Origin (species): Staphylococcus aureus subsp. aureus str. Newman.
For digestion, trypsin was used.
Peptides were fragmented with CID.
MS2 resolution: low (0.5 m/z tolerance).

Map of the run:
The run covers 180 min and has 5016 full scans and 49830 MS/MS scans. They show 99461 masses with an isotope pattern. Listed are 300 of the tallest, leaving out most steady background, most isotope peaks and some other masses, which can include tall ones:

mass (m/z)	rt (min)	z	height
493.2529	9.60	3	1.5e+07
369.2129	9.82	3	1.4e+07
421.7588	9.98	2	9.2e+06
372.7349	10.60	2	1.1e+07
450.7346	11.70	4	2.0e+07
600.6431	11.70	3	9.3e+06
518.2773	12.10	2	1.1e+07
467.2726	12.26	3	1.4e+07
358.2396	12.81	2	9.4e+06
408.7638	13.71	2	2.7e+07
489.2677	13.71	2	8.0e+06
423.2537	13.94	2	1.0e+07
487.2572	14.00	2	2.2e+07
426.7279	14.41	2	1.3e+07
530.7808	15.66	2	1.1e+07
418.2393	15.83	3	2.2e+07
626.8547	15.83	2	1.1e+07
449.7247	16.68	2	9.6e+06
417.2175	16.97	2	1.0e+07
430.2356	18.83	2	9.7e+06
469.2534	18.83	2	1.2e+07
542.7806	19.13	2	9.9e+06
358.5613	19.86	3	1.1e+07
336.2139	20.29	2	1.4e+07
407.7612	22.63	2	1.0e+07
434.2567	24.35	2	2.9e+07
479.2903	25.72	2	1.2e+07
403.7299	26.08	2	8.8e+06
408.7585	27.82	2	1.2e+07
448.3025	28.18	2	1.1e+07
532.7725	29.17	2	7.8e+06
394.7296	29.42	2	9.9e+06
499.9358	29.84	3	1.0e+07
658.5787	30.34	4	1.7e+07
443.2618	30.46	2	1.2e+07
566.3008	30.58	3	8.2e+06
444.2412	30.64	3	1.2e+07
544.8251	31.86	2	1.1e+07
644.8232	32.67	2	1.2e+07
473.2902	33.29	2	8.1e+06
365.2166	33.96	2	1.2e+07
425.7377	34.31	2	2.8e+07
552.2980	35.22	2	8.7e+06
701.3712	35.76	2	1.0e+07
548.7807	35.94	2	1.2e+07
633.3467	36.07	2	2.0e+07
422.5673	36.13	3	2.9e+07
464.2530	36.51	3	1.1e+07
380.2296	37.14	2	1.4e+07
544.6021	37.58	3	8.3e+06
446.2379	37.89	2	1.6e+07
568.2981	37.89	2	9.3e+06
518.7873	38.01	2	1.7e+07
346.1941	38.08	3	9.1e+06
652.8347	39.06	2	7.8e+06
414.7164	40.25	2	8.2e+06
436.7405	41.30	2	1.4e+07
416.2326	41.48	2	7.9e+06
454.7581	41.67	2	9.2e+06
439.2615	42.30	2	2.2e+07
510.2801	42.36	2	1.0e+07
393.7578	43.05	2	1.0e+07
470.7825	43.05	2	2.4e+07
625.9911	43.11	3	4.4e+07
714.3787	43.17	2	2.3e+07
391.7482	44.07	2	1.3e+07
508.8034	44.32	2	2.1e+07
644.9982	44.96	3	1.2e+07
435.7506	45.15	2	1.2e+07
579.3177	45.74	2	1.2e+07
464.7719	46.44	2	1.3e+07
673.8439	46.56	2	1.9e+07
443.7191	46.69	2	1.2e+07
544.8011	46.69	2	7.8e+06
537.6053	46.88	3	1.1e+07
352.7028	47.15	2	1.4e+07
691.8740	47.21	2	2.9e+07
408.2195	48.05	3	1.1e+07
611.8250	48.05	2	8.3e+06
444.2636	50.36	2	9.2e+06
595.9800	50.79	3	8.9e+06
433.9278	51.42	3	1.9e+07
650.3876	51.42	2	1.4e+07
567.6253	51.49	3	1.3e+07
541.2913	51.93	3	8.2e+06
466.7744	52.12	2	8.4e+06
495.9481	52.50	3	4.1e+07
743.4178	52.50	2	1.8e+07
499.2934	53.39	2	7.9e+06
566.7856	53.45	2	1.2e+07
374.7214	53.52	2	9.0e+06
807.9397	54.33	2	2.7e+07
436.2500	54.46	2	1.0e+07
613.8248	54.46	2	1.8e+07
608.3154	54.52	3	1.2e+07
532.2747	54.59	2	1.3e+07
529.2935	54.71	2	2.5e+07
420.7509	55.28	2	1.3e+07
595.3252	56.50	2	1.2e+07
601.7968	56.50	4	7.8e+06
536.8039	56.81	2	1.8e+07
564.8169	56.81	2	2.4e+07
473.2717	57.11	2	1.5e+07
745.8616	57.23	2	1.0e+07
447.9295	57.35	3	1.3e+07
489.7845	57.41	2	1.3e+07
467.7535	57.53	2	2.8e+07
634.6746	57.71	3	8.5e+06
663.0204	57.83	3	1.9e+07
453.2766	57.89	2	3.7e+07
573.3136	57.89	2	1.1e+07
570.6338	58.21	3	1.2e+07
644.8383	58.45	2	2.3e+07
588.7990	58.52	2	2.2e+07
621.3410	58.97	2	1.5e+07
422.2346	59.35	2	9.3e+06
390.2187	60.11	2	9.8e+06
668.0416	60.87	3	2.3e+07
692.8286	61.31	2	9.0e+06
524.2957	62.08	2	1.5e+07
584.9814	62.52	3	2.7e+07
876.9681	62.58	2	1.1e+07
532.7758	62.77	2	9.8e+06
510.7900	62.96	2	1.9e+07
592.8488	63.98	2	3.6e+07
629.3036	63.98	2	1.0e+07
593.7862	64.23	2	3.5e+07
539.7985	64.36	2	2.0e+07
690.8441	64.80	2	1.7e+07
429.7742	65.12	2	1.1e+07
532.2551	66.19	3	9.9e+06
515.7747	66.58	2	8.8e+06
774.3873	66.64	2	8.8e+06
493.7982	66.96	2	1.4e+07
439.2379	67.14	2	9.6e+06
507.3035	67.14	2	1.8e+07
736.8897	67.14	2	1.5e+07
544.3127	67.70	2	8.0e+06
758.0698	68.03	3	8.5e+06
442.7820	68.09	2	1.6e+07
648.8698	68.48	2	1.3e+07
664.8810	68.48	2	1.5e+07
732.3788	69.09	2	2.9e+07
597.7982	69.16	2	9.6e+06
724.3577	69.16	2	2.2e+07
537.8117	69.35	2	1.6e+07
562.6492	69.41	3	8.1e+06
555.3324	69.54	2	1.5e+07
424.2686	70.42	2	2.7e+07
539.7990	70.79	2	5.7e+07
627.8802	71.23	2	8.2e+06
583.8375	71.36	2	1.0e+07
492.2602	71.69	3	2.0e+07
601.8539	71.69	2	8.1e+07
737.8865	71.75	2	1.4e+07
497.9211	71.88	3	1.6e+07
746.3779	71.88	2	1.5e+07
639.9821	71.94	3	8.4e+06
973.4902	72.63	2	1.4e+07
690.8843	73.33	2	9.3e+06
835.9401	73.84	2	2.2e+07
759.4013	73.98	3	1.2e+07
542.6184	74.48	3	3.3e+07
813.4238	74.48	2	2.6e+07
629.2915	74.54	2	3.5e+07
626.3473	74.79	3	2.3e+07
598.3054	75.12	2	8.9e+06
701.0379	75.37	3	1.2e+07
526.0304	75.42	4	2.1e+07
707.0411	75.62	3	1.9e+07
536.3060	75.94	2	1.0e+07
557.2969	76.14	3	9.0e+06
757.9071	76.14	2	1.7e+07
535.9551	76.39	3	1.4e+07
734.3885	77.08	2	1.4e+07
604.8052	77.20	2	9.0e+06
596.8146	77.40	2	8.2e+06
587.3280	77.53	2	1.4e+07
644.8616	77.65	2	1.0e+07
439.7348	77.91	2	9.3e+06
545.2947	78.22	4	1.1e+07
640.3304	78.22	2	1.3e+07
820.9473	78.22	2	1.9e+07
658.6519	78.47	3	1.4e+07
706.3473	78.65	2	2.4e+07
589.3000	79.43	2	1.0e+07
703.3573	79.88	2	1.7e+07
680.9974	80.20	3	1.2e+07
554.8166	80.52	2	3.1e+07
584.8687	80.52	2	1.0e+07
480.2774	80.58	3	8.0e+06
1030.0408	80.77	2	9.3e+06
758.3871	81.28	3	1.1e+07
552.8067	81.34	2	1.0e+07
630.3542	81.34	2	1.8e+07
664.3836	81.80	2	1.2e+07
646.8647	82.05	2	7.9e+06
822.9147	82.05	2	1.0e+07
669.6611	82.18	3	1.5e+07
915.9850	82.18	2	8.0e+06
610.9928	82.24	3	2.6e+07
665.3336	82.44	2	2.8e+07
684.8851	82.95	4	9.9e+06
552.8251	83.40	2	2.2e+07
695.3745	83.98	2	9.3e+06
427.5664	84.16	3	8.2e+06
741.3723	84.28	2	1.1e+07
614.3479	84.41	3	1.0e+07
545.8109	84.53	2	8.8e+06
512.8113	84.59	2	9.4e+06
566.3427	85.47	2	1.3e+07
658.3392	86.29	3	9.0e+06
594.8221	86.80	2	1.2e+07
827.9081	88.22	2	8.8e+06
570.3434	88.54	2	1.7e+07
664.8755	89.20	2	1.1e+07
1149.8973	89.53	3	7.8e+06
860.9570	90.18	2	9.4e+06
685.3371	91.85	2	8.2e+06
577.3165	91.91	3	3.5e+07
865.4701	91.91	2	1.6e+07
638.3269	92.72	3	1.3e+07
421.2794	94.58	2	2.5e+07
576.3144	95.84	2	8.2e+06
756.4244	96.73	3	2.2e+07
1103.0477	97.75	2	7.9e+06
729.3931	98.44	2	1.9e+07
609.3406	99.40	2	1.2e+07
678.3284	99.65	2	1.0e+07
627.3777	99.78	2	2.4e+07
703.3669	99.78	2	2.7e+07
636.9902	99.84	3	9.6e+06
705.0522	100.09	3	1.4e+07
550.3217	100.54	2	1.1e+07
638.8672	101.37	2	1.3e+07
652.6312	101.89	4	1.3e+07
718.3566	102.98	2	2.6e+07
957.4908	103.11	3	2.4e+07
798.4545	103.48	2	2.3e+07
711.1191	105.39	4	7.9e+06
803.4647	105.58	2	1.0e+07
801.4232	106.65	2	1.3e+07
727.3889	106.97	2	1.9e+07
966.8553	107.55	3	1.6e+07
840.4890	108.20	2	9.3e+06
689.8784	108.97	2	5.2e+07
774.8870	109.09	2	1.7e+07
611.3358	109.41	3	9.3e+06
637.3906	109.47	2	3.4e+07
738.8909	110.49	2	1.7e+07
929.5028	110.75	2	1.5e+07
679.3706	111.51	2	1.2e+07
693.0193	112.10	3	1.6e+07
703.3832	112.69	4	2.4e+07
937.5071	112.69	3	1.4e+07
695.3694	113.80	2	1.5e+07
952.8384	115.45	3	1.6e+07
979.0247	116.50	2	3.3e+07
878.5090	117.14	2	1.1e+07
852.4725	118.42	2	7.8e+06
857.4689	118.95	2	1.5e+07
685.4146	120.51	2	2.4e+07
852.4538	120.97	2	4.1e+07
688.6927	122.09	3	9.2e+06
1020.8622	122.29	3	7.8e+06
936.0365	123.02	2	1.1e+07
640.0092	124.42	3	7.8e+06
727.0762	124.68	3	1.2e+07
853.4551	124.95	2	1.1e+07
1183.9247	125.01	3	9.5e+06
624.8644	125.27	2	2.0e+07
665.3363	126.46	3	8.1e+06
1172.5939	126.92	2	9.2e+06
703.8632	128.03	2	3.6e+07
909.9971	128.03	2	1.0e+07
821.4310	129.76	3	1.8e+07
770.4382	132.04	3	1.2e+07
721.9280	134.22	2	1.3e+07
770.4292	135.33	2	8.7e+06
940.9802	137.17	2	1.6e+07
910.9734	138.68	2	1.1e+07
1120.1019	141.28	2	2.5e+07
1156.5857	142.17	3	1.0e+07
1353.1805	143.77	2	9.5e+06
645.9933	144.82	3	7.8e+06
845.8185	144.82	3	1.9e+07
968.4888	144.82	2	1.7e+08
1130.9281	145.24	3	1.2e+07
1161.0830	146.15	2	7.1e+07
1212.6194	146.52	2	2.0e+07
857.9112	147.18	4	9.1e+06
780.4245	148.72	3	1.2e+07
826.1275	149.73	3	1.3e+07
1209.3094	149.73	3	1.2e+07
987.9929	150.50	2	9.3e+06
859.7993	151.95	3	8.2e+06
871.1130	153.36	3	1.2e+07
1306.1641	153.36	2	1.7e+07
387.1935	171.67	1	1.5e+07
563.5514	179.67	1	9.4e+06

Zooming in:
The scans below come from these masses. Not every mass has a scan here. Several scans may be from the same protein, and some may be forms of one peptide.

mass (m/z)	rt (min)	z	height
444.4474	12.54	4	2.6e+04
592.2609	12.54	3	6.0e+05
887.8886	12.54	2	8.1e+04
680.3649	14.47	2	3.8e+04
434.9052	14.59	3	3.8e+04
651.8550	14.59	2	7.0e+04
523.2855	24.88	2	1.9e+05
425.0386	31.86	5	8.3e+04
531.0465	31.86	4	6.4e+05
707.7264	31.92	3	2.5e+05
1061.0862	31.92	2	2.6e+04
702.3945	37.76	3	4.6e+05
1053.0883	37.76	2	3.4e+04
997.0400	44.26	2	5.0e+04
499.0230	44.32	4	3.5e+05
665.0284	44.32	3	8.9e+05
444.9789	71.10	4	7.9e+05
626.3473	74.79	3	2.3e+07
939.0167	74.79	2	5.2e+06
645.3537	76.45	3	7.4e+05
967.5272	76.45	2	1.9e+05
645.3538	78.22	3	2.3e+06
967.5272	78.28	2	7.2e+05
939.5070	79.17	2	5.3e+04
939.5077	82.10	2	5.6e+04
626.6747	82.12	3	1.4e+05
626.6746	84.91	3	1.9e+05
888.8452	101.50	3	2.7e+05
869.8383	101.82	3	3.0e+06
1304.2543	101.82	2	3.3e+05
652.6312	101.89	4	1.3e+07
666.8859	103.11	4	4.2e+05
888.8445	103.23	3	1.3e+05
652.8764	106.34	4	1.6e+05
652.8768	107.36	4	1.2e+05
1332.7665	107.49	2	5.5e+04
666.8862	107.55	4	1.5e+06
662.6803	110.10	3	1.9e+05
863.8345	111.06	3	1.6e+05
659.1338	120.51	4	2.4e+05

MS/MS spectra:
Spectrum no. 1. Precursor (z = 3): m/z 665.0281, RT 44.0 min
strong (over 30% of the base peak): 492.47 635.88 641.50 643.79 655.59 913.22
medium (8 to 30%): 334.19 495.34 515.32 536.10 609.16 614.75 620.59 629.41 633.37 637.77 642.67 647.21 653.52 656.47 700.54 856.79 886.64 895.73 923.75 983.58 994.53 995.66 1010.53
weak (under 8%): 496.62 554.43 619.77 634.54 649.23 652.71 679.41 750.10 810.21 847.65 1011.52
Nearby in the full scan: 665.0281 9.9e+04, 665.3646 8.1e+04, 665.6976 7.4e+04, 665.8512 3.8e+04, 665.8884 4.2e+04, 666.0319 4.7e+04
Peptide: APIGRPSPM[Oxidation]SPWGKPTLGK
Est. probability: 0.99
Other candidates: none in contention
Protein: Large ribosomal subunit protein uL2 (rplB, A6QJ89)
Peak identities: y9++ (492.47), b5 (495.34), y5 (515.32), y10++ (536.10), b11++ (554.43), y17+++ or y11++ (609.16), y18+++ (641.50), b12++ (647.21), b7 (679.41), y7 (700.54), y14++ (750.10), y16-H2O++ (847.65), y16++ (856.79), y8 or b17-H2O++ (886.64), b17++ (895.73), y17++ (913.22), y9 (983.58), b10 (1010.53), b10 isotope (1011.52)

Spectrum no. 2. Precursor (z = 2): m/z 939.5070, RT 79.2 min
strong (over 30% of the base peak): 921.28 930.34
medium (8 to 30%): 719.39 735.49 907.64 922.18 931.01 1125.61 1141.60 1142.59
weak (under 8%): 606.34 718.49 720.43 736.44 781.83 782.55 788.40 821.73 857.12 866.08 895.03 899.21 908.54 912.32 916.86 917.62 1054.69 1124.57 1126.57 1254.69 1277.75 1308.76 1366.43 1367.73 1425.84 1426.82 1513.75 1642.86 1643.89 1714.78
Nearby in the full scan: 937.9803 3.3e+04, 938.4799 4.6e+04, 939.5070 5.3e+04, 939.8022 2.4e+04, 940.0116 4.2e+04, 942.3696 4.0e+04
Peptide: none found

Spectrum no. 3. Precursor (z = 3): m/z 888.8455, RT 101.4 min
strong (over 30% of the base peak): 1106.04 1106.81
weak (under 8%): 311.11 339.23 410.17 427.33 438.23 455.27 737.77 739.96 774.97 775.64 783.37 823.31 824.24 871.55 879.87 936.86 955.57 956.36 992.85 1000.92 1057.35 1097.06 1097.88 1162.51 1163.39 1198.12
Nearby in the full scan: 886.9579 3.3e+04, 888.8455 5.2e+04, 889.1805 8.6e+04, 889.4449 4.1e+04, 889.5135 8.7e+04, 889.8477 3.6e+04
Peptide: VGNALPLQNIPVGTVVHNIELK[Carbamidomethyl]PGK
Est. probability: 0.20
Other candidates: VGNALPLQNIPVGTVVHNIE[Carbamidomethyl]LKPGK (0.10); VGNALPLQNIPVGTVVH[Carbamidomethyl]NIELKPGK (0.05); anything else (0.65)
Protein: Large ribosomal subunit protein uL2 (rplB, A6QJ89), if the peptide is right
Peak identities (best match): b5-NH3 (438.23), b5 (455.27), y17++ (936.86), y20++ (1106.04), y21++ (1162.51)

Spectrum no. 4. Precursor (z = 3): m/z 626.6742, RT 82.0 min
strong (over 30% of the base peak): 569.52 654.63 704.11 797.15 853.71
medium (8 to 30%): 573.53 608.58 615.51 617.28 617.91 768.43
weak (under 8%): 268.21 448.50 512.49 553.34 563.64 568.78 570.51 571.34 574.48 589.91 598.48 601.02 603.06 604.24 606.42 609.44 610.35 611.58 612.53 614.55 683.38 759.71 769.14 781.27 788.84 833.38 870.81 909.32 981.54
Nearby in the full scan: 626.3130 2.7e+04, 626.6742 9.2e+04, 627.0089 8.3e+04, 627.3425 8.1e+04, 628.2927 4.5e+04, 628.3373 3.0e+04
Peptide: ATIGQ[Deamidated]VGNLQHELVNVGK
Est. probability: 0.35
Other candidates: ATIGQVGN[Deamidated]LQHELVNVGK (0.30); ATIGQVGNLQHELVN[Deamidated]VGK (0.25); ATIGQVGNLQ[Deamidated]HELVNVGK (0.05)
Protein: Large ribosomal subunit protein uL2 (rplB, A6QJ89)
Peak identities (best match): b3-H2O (268.21), y9++ (512.49), b6-H2O (553.34), y10++ (568.78), b6 (571.34), y12++ (654.63), y13++ (704.11), y14++ (768.43), y15++ (797.15), y16++ (853.71)

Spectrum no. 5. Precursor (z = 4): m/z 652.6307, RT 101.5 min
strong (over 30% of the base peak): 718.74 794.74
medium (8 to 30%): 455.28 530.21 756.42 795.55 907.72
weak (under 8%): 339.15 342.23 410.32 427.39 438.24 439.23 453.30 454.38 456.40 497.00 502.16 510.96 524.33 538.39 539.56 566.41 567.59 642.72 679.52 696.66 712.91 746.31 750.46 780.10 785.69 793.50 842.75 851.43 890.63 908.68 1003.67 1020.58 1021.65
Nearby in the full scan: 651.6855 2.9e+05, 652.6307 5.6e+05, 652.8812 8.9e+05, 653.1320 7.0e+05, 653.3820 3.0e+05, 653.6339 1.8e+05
Peptide: VGNALPLQNIPVGTVVHNIELKPGK
Est. probability: 0.90
Other candidates: none in contention
Protein: Large ribosomal subunit protein uL2 (rplB, A6QJ89)
Peak identities: b5-NH3 (438.24), b5-NH3 isotope (439.23), b5 (455.28), b5 isotope (456.40), y15+++ (530.21), y13++ (696.66), y20+++ (718.74), y21+++ (756.42), y15++ (794.74), b9-NH3 (890.63), b9 (907.72), b10 (1020.58), b10 isotope (1021.65)

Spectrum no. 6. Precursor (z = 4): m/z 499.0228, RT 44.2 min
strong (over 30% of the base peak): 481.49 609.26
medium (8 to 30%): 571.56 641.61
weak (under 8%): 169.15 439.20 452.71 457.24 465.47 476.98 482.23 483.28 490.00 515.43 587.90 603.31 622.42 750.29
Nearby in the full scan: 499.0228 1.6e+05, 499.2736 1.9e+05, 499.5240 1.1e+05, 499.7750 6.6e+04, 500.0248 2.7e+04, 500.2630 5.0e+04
Peptide: APIGRPSPM[Oxidation]SPWGKPTLGK
Est. probability: 0.90
Other candidates: none in contention
Protein: Large ribosomal subunit protein uL2 (rplB, A6QJ89)
Peak identities: y9-H2O++ (483.28), y16+++ (571.56), y11++ or y17+++ (609.26), y18+++ (641.61)

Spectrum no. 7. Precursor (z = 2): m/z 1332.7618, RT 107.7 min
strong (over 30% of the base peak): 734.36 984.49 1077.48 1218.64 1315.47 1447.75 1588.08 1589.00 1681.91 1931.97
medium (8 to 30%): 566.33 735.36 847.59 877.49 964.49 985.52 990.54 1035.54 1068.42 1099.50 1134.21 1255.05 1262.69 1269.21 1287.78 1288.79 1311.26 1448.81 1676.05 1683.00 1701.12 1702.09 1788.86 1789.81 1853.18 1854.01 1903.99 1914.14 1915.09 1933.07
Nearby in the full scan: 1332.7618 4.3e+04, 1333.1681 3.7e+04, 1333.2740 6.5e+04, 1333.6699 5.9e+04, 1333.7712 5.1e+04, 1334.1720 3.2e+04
Peptide: [Carbamidomethyl]-VGNALPLQNIPVGTVVHNIELKPGK
Est. probability: 0.30
Other candidates: anything else (0.70)
Protein: Large ribosomal subunit protein uL2 (rplB, A6QJ89), if the peptide is right
Peak identities: b9 (964.49), y9 (1035.54), b10 (1077.48), y24++ (1255.05), y15 (1588.08), y15 isotope (1589.00), y16 (1701.12), y16 isotope (1702.09)

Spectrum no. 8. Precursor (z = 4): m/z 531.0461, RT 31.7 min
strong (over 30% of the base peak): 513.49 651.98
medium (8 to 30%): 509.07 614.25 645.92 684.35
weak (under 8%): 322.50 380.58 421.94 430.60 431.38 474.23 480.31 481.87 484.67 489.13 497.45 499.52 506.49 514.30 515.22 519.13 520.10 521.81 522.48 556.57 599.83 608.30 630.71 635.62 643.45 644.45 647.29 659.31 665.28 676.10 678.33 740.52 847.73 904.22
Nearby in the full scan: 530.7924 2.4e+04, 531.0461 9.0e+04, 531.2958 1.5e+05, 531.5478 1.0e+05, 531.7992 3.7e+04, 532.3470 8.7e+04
Against scan 1, this peptide measures about 128.09 Da heavier. Moved by the same mass, divided by the ion's charge: that scan's y5 to 643.45 (y6 here), y9++ to 556.57 (y10++ here), y18+++ to 684.35 (y19+++ here).
Peptide: APIGRPSPM[Oxidation]SPWGKPTLGKK
Est. probability: 0.98
Other candidates: none in contention
Protein: Large ribosomal subunit protein uL2 (rplB, A6QJ89)
Peak identities: y10++ (556.57), y17+++ (614.25), y6 (643.45), y6 isotope (644.45), y18-H2O+++ (645.92), y18+++ (651.98), b13++ (676.10), y19+++ (684.35)

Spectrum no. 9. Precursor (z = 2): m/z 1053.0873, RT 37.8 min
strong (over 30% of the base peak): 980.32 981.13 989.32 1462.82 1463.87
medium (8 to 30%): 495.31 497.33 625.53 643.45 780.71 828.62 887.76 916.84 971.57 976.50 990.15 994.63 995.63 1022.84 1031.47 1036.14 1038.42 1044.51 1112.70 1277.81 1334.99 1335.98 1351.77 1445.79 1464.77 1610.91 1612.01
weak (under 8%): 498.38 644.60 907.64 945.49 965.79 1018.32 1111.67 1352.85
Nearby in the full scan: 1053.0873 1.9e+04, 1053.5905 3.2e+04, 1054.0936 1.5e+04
Peptide: APIGRPSPMSPWGKPTLGKK
Est. probability: 0.90
Other candidates: none in contention
Protein: Large ribosomal subunit protein uL2 (rplB, A6QJ89)
Peak identities: b5 (495.31), y6-H2O (625.53), y6 (643.45), y6 isotope (644.60), b15++ (780.71), y8 (828.62), b17++ (887.76), b9 (907.64), b10-H2O (976.50), b19++ (980.32), b10 (994.63), b10 isotope (995.63), y10 (1111.67), b12 (1277.81), b14-NH3 (1445.79), b14 (1462.82), b14 isotope (1463.87), y15 (1610.91), y15 isotope (1612.01)

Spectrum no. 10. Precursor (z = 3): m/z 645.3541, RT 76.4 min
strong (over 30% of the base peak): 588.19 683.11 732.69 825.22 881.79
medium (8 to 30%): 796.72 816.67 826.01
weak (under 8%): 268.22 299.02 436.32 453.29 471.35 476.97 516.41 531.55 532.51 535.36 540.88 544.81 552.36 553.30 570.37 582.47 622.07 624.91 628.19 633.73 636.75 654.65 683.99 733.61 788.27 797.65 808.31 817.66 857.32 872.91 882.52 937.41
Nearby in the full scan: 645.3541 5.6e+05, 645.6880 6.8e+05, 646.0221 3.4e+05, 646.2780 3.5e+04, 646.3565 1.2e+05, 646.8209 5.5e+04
Peptide: ATIGQVGNLQH[Carbamidomethyl]ELVNVGK
Est. probability: 0.50
Other candidates: ATIGQVGNLQHE[Carbamidomethyl]LVNVGK (0.15); anything else (0.35)
Protein: Large ribosomal subunit protein uL2 (rplB, A6QJ89), if the peptide is right
Peak identities (best match): b3-H2O (268.22), b5-H2O (453.29), b5 (471.35), y5 (516.41), y9++ (540.88), b6-H2O (552.36), b6 (570.37), y16+++ (588.19), y11++ (654.65), y12++ (683.11), y13++ (732.69), y14++ (796.72), b15++ (816.67), y15++ (825.22), y16++ (881.79)

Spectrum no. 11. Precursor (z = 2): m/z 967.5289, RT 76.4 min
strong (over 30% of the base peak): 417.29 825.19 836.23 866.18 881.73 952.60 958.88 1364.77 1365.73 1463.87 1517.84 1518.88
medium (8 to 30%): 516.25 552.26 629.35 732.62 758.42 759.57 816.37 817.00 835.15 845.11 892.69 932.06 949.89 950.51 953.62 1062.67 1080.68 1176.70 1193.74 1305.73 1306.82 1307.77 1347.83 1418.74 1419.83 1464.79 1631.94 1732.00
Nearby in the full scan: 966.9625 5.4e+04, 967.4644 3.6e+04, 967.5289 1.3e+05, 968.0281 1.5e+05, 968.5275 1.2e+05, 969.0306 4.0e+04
Peptide: ATIGQVGNLQH[Carbamidomethyl]ELVNVGK
Est. probability: 0.90
Other candidates: none in contention
Protein: Large ribosomal subunit protein uL2 (rplB, A6QJ89)
Peak identities: y4 (417.29), y5 (516.25), b6-H2O (552.26), y6 (629.35), y13++ (732.62), y7 (758.42), b14++ (759.57), y15++ (825.19), b16++ (866.18), y16++ (881.73), y17++ (932.06), y8 (952.60), y8 isotope (953.62), precursor-H2O++ (958.88), y9-H2O (1062.67), y9 (1080.68), b11 (1176.70), y10 (1193.74), b12 (1305.73), b12 isotope (1306.82), y11 (1307.77), y12-NH3 (1347.83), y12 (1364.77), y12 isotope (1365.73), b13 (1418.74), b13 isotope (1419.83), y13 (1463.87), y13 isotope (1464.79), b14 (1517.84), b14 isotope (1518.88), b15 (1631.94)

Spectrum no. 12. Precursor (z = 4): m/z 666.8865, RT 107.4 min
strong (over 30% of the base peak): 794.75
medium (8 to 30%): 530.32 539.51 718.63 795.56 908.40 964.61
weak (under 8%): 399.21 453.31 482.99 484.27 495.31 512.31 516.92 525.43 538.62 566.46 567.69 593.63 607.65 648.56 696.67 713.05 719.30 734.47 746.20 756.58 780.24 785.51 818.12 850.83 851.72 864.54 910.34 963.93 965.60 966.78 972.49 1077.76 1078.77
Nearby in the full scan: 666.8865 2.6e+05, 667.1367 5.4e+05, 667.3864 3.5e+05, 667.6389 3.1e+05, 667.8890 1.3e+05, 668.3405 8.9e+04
Peptide: [Carbamidomethyl]-VGNALPLQNIPVGTVVHNIELKPGK
Est. probability: 0.35
Other candidates: anything else (0.65)
Protein: Large ribosomal subunit protein uL2 (rplB, A6QJ89), if the peptide is right
Peak identities: b4 (399.21), b5-NH3 (495.31), b5 (512.31), y5-NH3 (525.43), y15+++ (530.32), b10++ (539.51), y13++ (696.67), y20+++ (718.63), y15++ (794.75), y17++ (908.40), b9 (964.61), b9 isotope (965.60), b10 (1077.76), b10 isotope (1078.77)

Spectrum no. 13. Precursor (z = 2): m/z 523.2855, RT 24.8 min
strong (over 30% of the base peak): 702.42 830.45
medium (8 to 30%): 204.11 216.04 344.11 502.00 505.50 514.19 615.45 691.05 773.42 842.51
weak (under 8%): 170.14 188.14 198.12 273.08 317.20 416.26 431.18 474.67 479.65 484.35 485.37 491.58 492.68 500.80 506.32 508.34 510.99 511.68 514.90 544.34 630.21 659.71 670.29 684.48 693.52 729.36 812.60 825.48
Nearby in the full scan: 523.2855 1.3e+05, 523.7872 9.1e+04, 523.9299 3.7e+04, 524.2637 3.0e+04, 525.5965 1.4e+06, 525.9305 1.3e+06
Peptide: [Carbamidomethyl]-SAGASAQVLGK
Est. probability: 0.55
Other candidates: anything else (0.45)
Protein: Large ribosomal subunit protein uL2 (rplB, A6QJ89), if the peptide is right
Peak identities: a2 (188.14), b2-H2O (198.12), y2 (204.11), b2 (216.04), b3 (273.08), y3 (317.20), b4 (344.11), y4 (416.26), b5 (431.18), precursor-H2O++ (514.19), y5 (544.34), y6 (615.45), b7 (630.21), y7-H2O (684.48), y7 (702.42), b8 (729.36), y8 (773.42), b9-NH3 (825.48), y9 (830.45), b9 (842.51)

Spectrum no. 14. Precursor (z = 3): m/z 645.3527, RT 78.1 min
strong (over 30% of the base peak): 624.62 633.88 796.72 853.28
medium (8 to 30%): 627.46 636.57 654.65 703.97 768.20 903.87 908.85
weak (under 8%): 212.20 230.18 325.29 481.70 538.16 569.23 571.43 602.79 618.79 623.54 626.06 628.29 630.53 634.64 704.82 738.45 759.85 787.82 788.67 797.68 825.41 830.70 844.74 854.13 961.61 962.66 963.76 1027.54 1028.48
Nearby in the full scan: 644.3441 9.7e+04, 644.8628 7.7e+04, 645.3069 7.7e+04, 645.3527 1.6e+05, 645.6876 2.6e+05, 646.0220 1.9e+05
Peptide: [Carbamidomethyl]-ATIGQVGNLQHELVNVGK
Est. probability: 0.80
Other candidates: anything else (0.20)
Protein: Large ribosomal subunit protein uL2 (rplB, A6QJ89), if the peptide is right
Peak identities: b2-H2O (212.20), b2 (230.18), b3-H2O (325.29), y11++ (626.06), b6 (627.46), b6 isotope (628.29), y12++ (654.65), y13++ (703.97), y14++ (768.20), y15++ (796.72), y16++ (853.28), y17++ (903.87)

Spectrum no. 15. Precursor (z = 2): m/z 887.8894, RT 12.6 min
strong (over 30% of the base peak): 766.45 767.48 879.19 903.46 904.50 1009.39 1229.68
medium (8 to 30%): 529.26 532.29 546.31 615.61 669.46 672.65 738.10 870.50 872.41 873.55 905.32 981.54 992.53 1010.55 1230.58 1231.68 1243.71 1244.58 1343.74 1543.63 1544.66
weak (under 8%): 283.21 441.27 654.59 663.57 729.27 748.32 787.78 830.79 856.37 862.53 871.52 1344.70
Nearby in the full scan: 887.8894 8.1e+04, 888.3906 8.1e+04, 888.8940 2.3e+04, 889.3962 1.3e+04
Peptide: [Carbamidomethyl]-GSVMNPNDHPHGGGEGR
Est. probability: 0.85
Other candidates: anything else (0.15)
Protein: Large ribosomal subunit protein uL2 (rplB, A6QJ89)
Peak identities: b3-H2O (283.21), b5-NH3 (529.26), y6 (532.29), b5 (546.31), y12++ (615.61), y13-H2O++ (663.57), y7 (669.46), y13++ (672.65), y14++ (738.10), y8-H2O (748.32), y8 (766.45), y8 isotope (767.48), y15++ (787.78), y16++ (830.79), b8 (872.41), b8 isotope (873.55), precursor-H2O++ (879.19), y9 (903.46), y9 isotope (904.50), a9 (981.54), b9-NH3 (992.53), b9 (1009.39), b9 isotope (1010.55), y12 (1229.68), y12 isotope (1230.58), b11 (1243.71), b11 isotope (1244.58), y13 (1343.74), y13 isotope (1344.70), b15 (1543.63), b15 isotope (1544.66)

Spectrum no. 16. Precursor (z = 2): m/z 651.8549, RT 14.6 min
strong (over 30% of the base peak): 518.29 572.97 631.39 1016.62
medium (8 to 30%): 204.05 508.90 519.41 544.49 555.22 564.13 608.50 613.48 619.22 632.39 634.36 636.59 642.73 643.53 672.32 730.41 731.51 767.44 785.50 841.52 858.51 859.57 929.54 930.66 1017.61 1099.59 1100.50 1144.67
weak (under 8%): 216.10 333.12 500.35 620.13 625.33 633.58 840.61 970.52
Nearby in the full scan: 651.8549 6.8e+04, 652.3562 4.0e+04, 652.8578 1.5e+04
Peptide: SAGASAQVLGKEGK
Est. probability: 0.99
Other candidates: none in contention
Protein: Large ribosomal subunit protein uL2 (rplB, A6QJ89)
Peak identities: y2 (204.05), b3 (216.10), y3 (333.12), y10++ (508.90), y5 (518.29), y5 isotope (519.41), y11++ (544.49), b7-H2O (555.22), y12++ (572.97), y13++ (608.50), y6 (631.39), y6 isotope (632.39), precursor-H2O++ (642.73), b8 (672.32), y7 (730.41), y7 isotope (731.51), b9-H2O (767.44), b9 (785.50), y8-H2O (840.61), y8-NH3 (841.52), y8 (858.51), y8 isotope (859.57), y9 (929.54), y9 isotope (930.66), b11 (970.52), y10 (1016.62), y10 isotope (1017.61), b12 (1099.59), b12 isotope (1100.50), y12 (1144.67)

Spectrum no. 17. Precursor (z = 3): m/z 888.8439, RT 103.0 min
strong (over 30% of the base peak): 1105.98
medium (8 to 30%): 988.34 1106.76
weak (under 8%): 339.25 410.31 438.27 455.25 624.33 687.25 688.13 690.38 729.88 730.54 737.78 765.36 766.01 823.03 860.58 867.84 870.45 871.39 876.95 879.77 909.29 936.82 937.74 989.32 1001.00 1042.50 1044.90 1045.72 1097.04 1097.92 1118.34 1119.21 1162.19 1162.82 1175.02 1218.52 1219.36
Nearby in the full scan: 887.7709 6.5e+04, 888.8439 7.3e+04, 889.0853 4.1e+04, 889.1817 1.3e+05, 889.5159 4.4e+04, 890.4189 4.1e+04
Peptide: VGNALPLQNIPVGTVVH[Carbamidomethyl]NIELKPGK
Est. probability: 0.20
Other candidates: VGNALPLQNIPVGTVVHNIELK[Carbamidomethyl]PGK (0.10); VGNALPLQNIPVGTVVHNIE[Carbamidomethyl]LKPGK (0.05); anything else (0.65)
Protein: Large ribosomal subunit protein uL2 (rplB, A6QJ89), if the peptide is right
Peak identities (best match): b5-NH3 (438.27), b5 (455.25), y15++ (823.03), y16++ (879.77), y17++ (936.82), b19-H2O++ (988.34), y20++ (1105.98), y21++ (1162.19)

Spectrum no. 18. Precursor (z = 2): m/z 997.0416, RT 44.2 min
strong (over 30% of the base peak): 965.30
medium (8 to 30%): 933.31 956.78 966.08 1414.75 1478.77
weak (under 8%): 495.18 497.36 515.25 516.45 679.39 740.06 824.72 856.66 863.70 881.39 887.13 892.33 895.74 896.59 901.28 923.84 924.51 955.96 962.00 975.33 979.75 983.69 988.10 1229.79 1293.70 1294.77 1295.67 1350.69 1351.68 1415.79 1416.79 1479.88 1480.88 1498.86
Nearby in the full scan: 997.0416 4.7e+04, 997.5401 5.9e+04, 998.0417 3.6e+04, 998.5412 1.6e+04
The same neutral mass as scan 1, in a different charge state and at about the same time. Recurring here: scan 1's b5, y5, y9 and y16++.
Peptide: APIGRPSPM[Oxidation]SPWGKPTLGK
Est. probability: 0.99
Other candidates: none in contention
Protein: Large ribosomal subunit protein uL2 (rplB, A6QJ89)
Peak identities: b5 (495.18), y5-H2O (497.36), y5 (515.25), y16++ (856.66), y9 (983.69), precursor-H2O++ (988.10), b12 (1293.70), b12 isotope (1294.77), b13 (1350.69), b13 isotope (1351.68), b14 (1478.77), b14 isotope (1479.88)

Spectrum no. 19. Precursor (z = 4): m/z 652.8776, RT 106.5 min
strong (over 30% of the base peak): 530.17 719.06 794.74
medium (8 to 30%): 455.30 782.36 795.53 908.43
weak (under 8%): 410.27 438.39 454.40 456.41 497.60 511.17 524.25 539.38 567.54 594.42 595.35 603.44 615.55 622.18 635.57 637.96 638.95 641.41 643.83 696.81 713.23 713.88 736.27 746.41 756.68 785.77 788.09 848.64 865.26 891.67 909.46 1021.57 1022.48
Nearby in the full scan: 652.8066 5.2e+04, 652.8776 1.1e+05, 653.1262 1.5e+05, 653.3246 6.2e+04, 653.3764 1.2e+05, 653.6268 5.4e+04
Compared with scan 5, the neutral mass is about 0.99 Da heavier. Recurring here: that scan's b5, y15++, y15+++ and y20+++.
Peptide: VGNALPLQN[Deamidated]IPVGTVVHNIELKPGK
Est. probability: 0.55
Other candidates: VGNALPLQNIPVGTVVHN[Deamidated]IELKPGK (0.15); anything else (0.30)
Protein: Large ribosomal subunit protein uL2 (rplB, A6QJ89), if the peptide is right
Peak identities (best match): b5 (455.30), b5 isotope (456.41), y15+++ (530.17), b13++ (637.96), y20+++ (719.06), y15++ (794.74), b9 or y17++ (908.43), b10 (1021.57), b10 isotope (1022.48)

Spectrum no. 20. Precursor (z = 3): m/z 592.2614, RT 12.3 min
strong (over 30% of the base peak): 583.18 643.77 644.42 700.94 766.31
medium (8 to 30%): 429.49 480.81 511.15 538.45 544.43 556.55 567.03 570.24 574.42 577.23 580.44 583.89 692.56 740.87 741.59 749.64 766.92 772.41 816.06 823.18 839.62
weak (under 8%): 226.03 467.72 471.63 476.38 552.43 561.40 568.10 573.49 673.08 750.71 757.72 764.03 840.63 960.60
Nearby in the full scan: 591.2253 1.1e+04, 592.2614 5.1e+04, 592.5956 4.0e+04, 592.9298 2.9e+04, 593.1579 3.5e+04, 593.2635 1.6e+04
Peptide: GSVMNPNDHPH[Carbamidomethyl]GGGEGR
Est. probability: 0.50
Other candidates: GSVMNPNDH[Carbamidomethyl]PHGGGEGR (0.15); GSVMNPNDHPHGGGE[Carbamidomethyl]GR (0.10); anything else (0.25)
Protein: Large ribosomal subunit protein uL2 (rplB, A6QJ89), if the peptide is right
Peak identities (best match): b3-H2O (226.03), y9-H2O++ (471.63), y9++ (480.81), y10++ (538.45), y15+++ (544.43), y16+++ (573.49), y12++ (643.77), y13++ (700.94), y14++ (766.31), b15++ (772.41), y15++ (816.06), y8 (823.18), y9 (960.60)

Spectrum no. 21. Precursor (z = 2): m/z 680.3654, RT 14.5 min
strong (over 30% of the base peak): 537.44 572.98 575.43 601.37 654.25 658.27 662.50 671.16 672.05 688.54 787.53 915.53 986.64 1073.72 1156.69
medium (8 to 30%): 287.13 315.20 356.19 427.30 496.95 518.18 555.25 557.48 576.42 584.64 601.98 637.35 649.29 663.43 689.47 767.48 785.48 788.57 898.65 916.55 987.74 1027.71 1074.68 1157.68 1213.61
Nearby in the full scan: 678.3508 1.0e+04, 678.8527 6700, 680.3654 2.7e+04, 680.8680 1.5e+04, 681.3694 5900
Against scan 16, the neutral mass is about 57.02 Da heavier. Recurring here: scan 16's b9. Shifted by that mass: that scan's b11 to 1027.71, b12 to 1156.69, y5 to 575.43, y6 to 688.54, y7 to 787.53.
Peptide: SAGASAQVLGK[Carbamidomethyl]EGK
Est. probability: 0.85
Other candidates: SAGASAQVLGKE[Carbamidomethyl]GK (0.05)
Protein: Large ribosomal subunit protein uL2 (rplB, A6QJ89)
Peak identities (best match): b4 (287.13), y3-H2O (315.20), b5-H2O (356.19), b6-H2O (427.30), y4 (518.18), y10++ (537.44), b7-H2O (555.25), y5-H2O (557.48), y11++ (572.98), y5 (575.43), y5 isotope (576.42), y12++ (601.37), precursor-H2O++ (671.16), y6 (688.54), y6 isotope (689.47), b9-H2O (767.48), b9 (785.48), y7 (787.53), y7 isotope (788.57), y8-NH3 (898.65), y8 (915.53), y8 isotope (916.55), y9 (986.64), y9 isotope (987.74), b11 (1027.71), y10 (1073.72), y10 isotope (1074.68), b12 (1156.69), b12 isotope (1157.68), b13 (1213.61)

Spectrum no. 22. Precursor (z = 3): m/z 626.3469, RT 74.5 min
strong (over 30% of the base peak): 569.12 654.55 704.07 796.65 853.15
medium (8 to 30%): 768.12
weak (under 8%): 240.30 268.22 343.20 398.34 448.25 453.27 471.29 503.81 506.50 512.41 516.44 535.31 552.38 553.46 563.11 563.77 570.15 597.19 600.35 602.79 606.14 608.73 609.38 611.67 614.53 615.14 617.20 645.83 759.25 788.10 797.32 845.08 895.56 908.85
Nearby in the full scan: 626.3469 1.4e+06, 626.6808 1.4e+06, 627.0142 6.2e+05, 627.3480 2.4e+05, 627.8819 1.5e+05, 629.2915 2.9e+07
Relative to scan 11, this peptide measures about 57.02 Da lighter. Shifted by that mass, divided by the ion's charge: that scan's y13++ to 704.07, y15++ to 796.65, y16++ to 853.15.
Peptide: ATIGQVGNLQHELVNVGK
Est. probability: 0.99
Other candidates: none in contention
Protein: Large ribosomal subunit protein uL2 (rplB, A6QJ89)
Peak identities: b3-H2O (268.22), b5-H2O (453.27), b5 (471.29), b6-H2O (552.38), b6-H2O isotope (553.46), y10++ or y16+++ (569.12), y17+++ (602.79), y12++ (654.55), y13++ (704.07), y14++ (768.12), y15++ (796.65), y16++ (853.15)

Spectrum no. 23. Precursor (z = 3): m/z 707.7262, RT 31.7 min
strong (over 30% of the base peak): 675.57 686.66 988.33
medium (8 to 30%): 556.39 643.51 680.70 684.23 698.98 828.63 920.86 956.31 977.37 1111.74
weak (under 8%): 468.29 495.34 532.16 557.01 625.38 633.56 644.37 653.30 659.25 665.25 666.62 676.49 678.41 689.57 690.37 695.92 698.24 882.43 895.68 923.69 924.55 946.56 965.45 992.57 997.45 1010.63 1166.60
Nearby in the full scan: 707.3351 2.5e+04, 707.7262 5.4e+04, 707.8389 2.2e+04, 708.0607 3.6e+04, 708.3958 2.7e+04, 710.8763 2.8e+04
Same neutral mass as scan 8, at another charge and at about the same time. Recurring here: that scan's y6, y10++ and y19+++.
Peptide: APIGRPSPM[Oxidation]SPWGKPTLGKK
Est. probability: 0.99
Other candidates: none in contention
Protein: Large ribosomal subunit protein uL2 (rplB, A6QJ89)
Peak identities: b5 (495.34), y10++ (556.39), y6 (643.51), y6 isotope (644.37), b13++ (675.57), y19+++ (684.23), y8 (828.63), y17++ (920.86), b9 (923.69), b9 isotope (924.55), y18++ (977.37), b19++ (988.33), b10-H2O (992.57), b10 (1010.63), y10 (1111.74)

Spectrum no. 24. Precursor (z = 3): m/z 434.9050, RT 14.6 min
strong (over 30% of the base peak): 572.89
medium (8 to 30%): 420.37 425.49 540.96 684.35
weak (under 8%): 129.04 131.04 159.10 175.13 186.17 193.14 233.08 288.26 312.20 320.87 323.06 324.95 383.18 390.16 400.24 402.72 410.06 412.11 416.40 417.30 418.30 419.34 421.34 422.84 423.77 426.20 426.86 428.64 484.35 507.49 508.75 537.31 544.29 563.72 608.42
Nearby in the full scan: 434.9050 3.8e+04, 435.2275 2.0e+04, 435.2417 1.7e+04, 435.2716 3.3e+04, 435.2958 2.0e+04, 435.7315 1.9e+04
The same neutral mass as scan 16, at another charge and at about the same time. The peaks in common include that scan's y10++, y11++, y12++ and y13++.
Peptide: SAGASAQVLGKEGK
Est. probability: 0.90
Other candidates: none in contention
Protein: Large ribosomal subunit protein uL2 (rplB, A6QJ89)
Peak identities: a2 (131.04), b2 (159.10), y2-H2O (186.17), y10++ (508.75), y11++ (544.29), y12++ (572.89), y13++ (608.42)

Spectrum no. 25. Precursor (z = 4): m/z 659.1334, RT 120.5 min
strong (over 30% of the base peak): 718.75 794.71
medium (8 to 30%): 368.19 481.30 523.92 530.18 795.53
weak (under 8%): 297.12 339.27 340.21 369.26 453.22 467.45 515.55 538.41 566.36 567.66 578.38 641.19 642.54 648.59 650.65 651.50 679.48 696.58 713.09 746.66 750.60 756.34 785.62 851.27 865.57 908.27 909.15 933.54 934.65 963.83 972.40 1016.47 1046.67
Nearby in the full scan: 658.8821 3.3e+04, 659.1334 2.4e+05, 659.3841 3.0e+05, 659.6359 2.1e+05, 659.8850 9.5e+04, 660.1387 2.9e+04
Peptide: [Delta:H(2)C(2)]-VGNALPLQNIPVGTVVHNIELKPGK
Est. probability: 0.40
Other candidates: anything else (0.60)
Protein: Large ribosomal subunit protein uL2 (rplB, A6QJ89), if the peptide is right
Peak identities: b3 (297.12), b4 (368.19), b4 isotope (369.26), b5 (481.30), b10++ (523.92), y15+++ (530.18), b6 (578.38), b13++ (650.65), y13++ (696.58), y20+++ (718.75), y15++ (794.71), y16++ (851.27), y17++ (908.27), b9 (933.54), b9 isotope (934.65)

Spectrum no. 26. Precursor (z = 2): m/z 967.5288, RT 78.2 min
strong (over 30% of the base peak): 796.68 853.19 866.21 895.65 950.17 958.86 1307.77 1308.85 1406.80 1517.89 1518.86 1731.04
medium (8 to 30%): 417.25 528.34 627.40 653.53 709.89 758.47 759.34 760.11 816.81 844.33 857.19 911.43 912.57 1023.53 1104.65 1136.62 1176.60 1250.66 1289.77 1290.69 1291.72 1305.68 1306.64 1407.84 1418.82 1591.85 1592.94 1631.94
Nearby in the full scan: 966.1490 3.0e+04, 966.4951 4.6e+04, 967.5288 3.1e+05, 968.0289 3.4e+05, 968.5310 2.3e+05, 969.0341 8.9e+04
Same precursor as scan 11, but 2 min later. A modification may sit on another residue here, which would move the fragments between the two sites. The peaks in common include scan 11's b11, b12, b13, b14, b15, b16++, y4 and y7.
Peptide: [Carbamidomethyl]-ATIGQVGNLQHELVNVGK
Est. probability: 0.70
Other candidates: anything else (0.30)
Protein: Large ribosomal subunit protein uL2 (rplB, A6QJ89), if the peptide is right
Peak identities: y4 (417.25), b5 (528.34), b6 (627.40), b12++ (653.53), b13++ (709.89), y7 (758.47), y7 isotope (759.34), y15++ (796.68), y16++ (853.19), b16++ (866.21), y8 (895.65), b9 (911.43), b9 isotope (912.57), precursor-H2O++ (958.86), y9 (1023.53), y10 (1136.62), b11 (1176.60), y11 (1250.66), y12-H2O (1289.77), y12-NH3 (1290.69), y12-NH3 isotope (1291.72), b12 (1305.68), b12 isotope (1306.64), y12 (1307.77), y12 isotope (1308.85), y13 (1406.80), y13 isotope (1407.84), b13 (1418.82), b14 (1517.89), b14 isotope (1518.86), y15 (1591.85), y15 isotope (1592.94), b15 (1631.94), b16 (1731.04)

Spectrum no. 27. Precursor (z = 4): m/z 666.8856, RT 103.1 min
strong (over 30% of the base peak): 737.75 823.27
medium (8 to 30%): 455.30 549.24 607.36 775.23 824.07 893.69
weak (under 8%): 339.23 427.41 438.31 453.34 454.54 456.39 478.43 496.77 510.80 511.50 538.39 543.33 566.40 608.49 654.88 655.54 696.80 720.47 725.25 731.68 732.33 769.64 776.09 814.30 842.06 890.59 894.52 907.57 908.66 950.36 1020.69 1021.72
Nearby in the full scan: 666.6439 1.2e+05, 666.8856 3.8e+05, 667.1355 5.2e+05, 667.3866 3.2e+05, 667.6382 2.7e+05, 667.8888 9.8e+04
Peptide: VGNALPLQNIPVGTVVH[Carbamidomethyl]NIELKPGK
Est. probability: 0.20
Other candidates: VGNALPLQNIPVGTVVHNIELK[Carbamidomethyl]PGK (0.15); VGNALPLQNIPVGTVVHNIE[Carbamidomethyl]LKPGK (0.05); anything else (0.60)
Protein: Large ribosomal subunit protein uL2 (rplB, A6QJ89), if the peptide is right
Peak identities (best match): b5-NH3 (438.31), b5 (455.30), b5 isotope (456.39), y15+++ (549.24), y13++ (725.25), b15++ or y20+++ (737.75), y15++ (823.27), b9-NH3 (890.59), b9 (907.57), b9 isotope (908.66), b10 (1020.69), b10 isotope (1021.72)

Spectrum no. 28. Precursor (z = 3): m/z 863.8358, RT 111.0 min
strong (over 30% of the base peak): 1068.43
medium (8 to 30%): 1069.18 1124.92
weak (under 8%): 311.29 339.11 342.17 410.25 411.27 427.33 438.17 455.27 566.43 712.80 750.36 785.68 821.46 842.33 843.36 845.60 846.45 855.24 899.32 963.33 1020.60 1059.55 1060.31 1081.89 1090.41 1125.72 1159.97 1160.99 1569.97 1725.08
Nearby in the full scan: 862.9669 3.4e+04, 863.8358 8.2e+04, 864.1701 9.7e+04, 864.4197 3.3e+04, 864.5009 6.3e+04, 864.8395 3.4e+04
Peptide: unidentified

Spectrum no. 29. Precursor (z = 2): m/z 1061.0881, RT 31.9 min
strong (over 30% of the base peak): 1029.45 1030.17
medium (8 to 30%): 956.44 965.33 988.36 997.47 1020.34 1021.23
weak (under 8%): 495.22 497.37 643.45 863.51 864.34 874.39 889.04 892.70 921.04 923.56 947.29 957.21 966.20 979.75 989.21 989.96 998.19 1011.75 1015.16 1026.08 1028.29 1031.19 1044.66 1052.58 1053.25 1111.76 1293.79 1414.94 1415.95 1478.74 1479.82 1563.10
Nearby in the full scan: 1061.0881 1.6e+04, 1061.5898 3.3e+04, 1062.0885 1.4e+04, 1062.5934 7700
The same neutral mass as scan 23, in a different charge state and at about the same time. Recurring here: scan 23's b9, b19++, y6 and y10.
Peptide: APIGRPSPM[Oxidation]SPWGKPTLGKK
Est. probability: 0.90
Other candidates: none in contention
Protein: Large ribosomal subunit protein uL2 (rplB, A6QJ89)
Peak identities: y6 (643.45), b9 (923.56), b19++ (988.36), y9-NH3 (997.47), y10 (1111.76), b12 (1293.79), b14 (1478.74), b14 isotope (1479.82)

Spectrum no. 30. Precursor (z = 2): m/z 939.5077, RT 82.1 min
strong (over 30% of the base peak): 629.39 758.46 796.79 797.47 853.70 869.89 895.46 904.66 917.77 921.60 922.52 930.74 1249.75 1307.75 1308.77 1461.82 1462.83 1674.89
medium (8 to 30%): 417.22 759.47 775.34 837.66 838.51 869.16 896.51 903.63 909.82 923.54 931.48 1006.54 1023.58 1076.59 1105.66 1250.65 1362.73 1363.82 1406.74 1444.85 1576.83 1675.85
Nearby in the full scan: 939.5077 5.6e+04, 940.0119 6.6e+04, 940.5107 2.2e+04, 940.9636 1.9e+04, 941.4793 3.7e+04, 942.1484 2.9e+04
Compared with scan 11, this peptide measures about 56.04 Da lighter. Recurring here: scan 11's y4, y6 and y7. Moved by the same mass, divided by the ion's charge: that scan's b12 to 1249.75, b13 to 1362.73, b14 to 1461.82, y15++ to 796.79, y16++ to 853.70.
Peptide: ATIGQ[Deamidated]VGNLQHELVNVGK
Est. probability: 0.95
Other candidates: none in contention
Protein: Large ribosomal subunit protein uL2 (rplB, A6QJ89)
Peak identities: y4 (417.22), y6 (629.39), y7 (758.46), y7 isotope (759.47), y15++ (796.79), y16++ (853.70), y8 (895.46), y8 isotope (896.51), precursor-H2O++ (930.74), precursor-NH3++ (931.48), y9-NH3 (1006.54), y9 (1023.58), b12 (1249.75), y12 (1307.75), y12 isotope (1308.77), b13 (1362.73), b13 isotope (1363.82), y13 (1406.74), b14-NH3 (1444.85), b14 (1461.82), b14 isotope (1462.83), b16 (1674.89), b16 isotope (1675.85)

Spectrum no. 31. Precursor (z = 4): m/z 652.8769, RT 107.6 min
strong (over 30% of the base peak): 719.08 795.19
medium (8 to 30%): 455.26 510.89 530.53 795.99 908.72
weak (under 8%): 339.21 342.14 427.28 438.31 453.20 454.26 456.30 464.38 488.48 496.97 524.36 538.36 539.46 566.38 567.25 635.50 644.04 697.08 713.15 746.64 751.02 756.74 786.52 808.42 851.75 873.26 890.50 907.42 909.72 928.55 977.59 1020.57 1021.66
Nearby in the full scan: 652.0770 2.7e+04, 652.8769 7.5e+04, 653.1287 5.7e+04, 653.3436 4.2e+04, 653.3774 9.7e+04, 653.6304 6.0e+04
Relative to scan 5, the neutral mass is about 0.98 Da heavier. The peaks in common include scan 5's b5, b9, b10, y13++, y15++, y15+++ and y20+++.
Peptide: VGNALPLQNIPVGTVVHN[Deamidated]IELKPGK
Est. probability: 0.75
Other candidates: anything else (0.25)
Protein: Large ribosomal subunit protein uL2 (rplB, A6QJ89), if the peptide is right
Peak identities: b4 (342.14), b5-NH3 (438.31), b5 (455.26), b5 isotope (456.30), b10++ (510.89), y15+++ (530.53), y13++ (697.08), y20+++ (719.08), y14++ (746.64), y15++ (795.19), y16++ (851.75), b9-NH3 (890.50), b9 (907.42), y17++ (908.72), b10 (1020.57), b10 isotope (1021.66)

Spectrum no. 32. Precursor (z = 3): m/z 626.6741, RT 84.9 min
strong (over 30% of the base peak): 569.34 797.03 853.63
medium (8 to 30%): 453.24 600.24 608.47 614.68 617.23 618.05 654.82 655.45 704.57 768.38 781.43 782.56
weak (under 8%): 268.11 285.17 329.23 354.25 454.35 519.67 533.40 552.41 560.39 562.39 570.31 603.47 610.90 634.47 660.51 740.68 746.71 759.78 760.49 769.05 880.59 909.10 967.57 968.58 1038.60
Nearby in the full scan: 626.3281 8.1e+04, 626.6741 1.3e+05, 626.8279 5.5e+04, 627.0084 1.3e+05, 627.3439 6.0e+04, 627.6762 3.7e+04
Relative to scan 22, this peptide measures about 0.98 Da heavier. Shared peaks include scan 22's y12++, y13++, y14++, y15++ and y16++.
Peptide: ATIGQVGNLQHELVN[Deamidated]VGK
Est. probability: 0.70
Other candidates: ATIGQVGNLQ[Deamidated]HELVNVGK (0.10); ATIGQVGN[Deamidated]LQHELVNVGK (0.05); anything else (0.15)
Protein: Large ribosomal subunit protein uL2 (rplB, A6QJ89)
Peak identities (best match): b3-H2O (268.11), y3-H2O (285.17), b5-H2O (453.24), b6-H2O (552.41), y10++ (569.34), y12++ (654.82), y13++ (704.57), y14++ (768.38), y15++ (797.03), y16++ (853.63)

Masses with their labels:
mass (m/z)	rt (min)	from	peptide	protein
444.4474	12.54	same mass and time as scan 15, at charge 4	[Carbamidomethyl]-GSVMNPNDHPHGGGEGR	rplB
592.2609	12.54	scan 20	GSVMNPNDHPH[Carbamidomethyl]GGGEGR (only a guess)	rplB, if the peptide is right
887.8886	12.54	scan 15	[Carbamidomethyl]-GSVMNPNDHPHGGGEGR	rplB
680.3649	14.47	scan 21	SAGASAQVLGK[Carbamidomethyl]EGK (site uncertain)	rplB
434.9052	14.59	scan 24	SAGASAQVLGKEGK	rplB
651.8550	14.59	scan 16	SAGASAQVLGKEGK	rplB
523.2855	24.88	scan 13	[Carbamidomethyl]-SAGASAQVLGK (uncertain)	rplB, if the peptide is right
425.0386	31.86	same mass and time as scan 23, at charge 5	APIGRPSPM[Oxidation]SPWGKPTLGKK	rplB
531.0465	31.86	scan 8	APIGRPSPM[Oxidation]SPWGKPTLGKK	rplB
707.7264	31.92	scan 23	APIGRPSPM[Oxidation]SPWGKPTLGKK	rplB
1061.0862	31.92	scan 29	APIGRPSPM[Oxidation]SPWGKPTLGKK	rplB
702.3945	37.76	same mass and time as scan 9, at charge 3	APIGRPSPMSPWGKPTLGKK	rplB
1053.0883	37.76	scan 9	APIGRPSPMSPWGKPTLGKK	rplB
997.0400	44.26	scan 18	APIGRPSPM[Oxidation]SPWGKPTLGK	rplB
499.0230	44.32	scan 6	APIGRPSPM[Oxidation]SPWGKPTLGK	rplB
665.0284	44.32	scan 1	APIGRPSPM[Oxidation]SPWGKPTLGK	rplB
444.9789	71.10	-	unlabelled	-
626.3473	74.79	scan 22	ATIGQVGNLQHELVNVGK	rplB
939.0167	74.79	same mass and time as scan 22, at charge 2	ATIGQVGNLQHELVNVGK	rplB
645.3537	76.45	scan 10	ATIGQVGNLQH[Carbamidomethyl]ELVNVGK (uncertain)	rplB, if the peptide is right
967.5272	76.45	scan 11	ATIGQVGNLQH[Carbamidomethyl]ELVNVGK	rplB
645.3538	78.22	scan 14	[Carbamidomethyl]-ATIGQVGNLQHELVNVGK (uncertain)	rplB, if the peptide is right
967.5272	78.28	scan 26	[Carbamidomethyl]-ATIGQVGNLQHELVNVGK (uncertain)	rplB, if the peptide is right
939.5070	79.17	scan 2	unlabelled	-
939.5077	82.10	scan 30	ATIGQ[Deamidated]VGNLQHELVNVGK	rplB
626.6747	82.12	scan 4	ATIGQ[Deamidated]VGNLQHELVNVGK (site uncertain)	rplB
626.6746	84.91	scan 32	ATIGQVGNLQHELVN[Deamidated]VGK (site uncertain)	rplB
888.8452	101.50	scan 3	VGNALPLQNIPVGTVVHNIELK[Carbamidomethyl]PGK (only a guess)	rplB, if the peptide is right
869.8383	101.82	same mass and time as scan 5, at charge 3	VGNALPLQNIPVGTVVHNIELKPGK	rplB
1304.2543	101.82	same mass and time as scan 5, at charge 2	VGNALPLQNIPVGTVVHNIELKPGK	rplB
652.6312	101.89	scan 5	VGNALPLQNIPVGTVVHNIELKPGK	rplB
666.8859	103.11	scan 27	VGNALPLQNIPVGTVVH[Carbamidomethyl]NIELKPGK (only a guess)	rplB, if the peptide is right
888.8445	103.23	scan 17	VGNALPLQNIPVGTVVH[Carbamidomethyl]NIELKPGK (only a guess)	rplB, if the peptide is right
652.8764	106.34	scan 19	VGNALPLQN[Deamidated]IPVGTVVHNIELKPGK (uncertain)	rplB, if the peptide is right
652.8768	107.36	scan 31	VGNALPLQNIPVGTVVHN[Deamidated]IELKPGK (uncertain)	rplB, if the peptide is right
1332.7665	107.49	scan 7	[Carbamidomethyl]-VGNALPLQNIPVGTVVHNIELKPGK (only a guess)	rplB, if the peptide is right
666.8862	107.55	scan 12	[Carbamidomethyl]-VGNALPLQNIPVGTVVHNIELKPGK (only a guess)	rplB, if the peptide is right
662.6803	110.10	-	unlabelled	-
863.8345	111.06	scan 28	unlabelled	-
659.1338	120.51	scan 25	[Delta:H(2)C(2)]-VGNALPLQNIPVGTVVHNIELKPGK (only a guess)	rplB, if the peptide is right

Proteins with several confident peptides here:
- Scans 1, 4, 5, 6, 8, 9, 11, 15, 16, 18, 21, 22, 23, 24, 29, 30 and 32: 6 peptides of Large ribosomal subunit protein uL2 (rplB, A6QJ89). These scans cover residues 126-150, 157-170, 190-207 and 222-258 of its 277 residues. Scans 3, 7, 10, 12, 13, 14, 17, 19, 20, 25, 26, 27 and 31 may belong here too.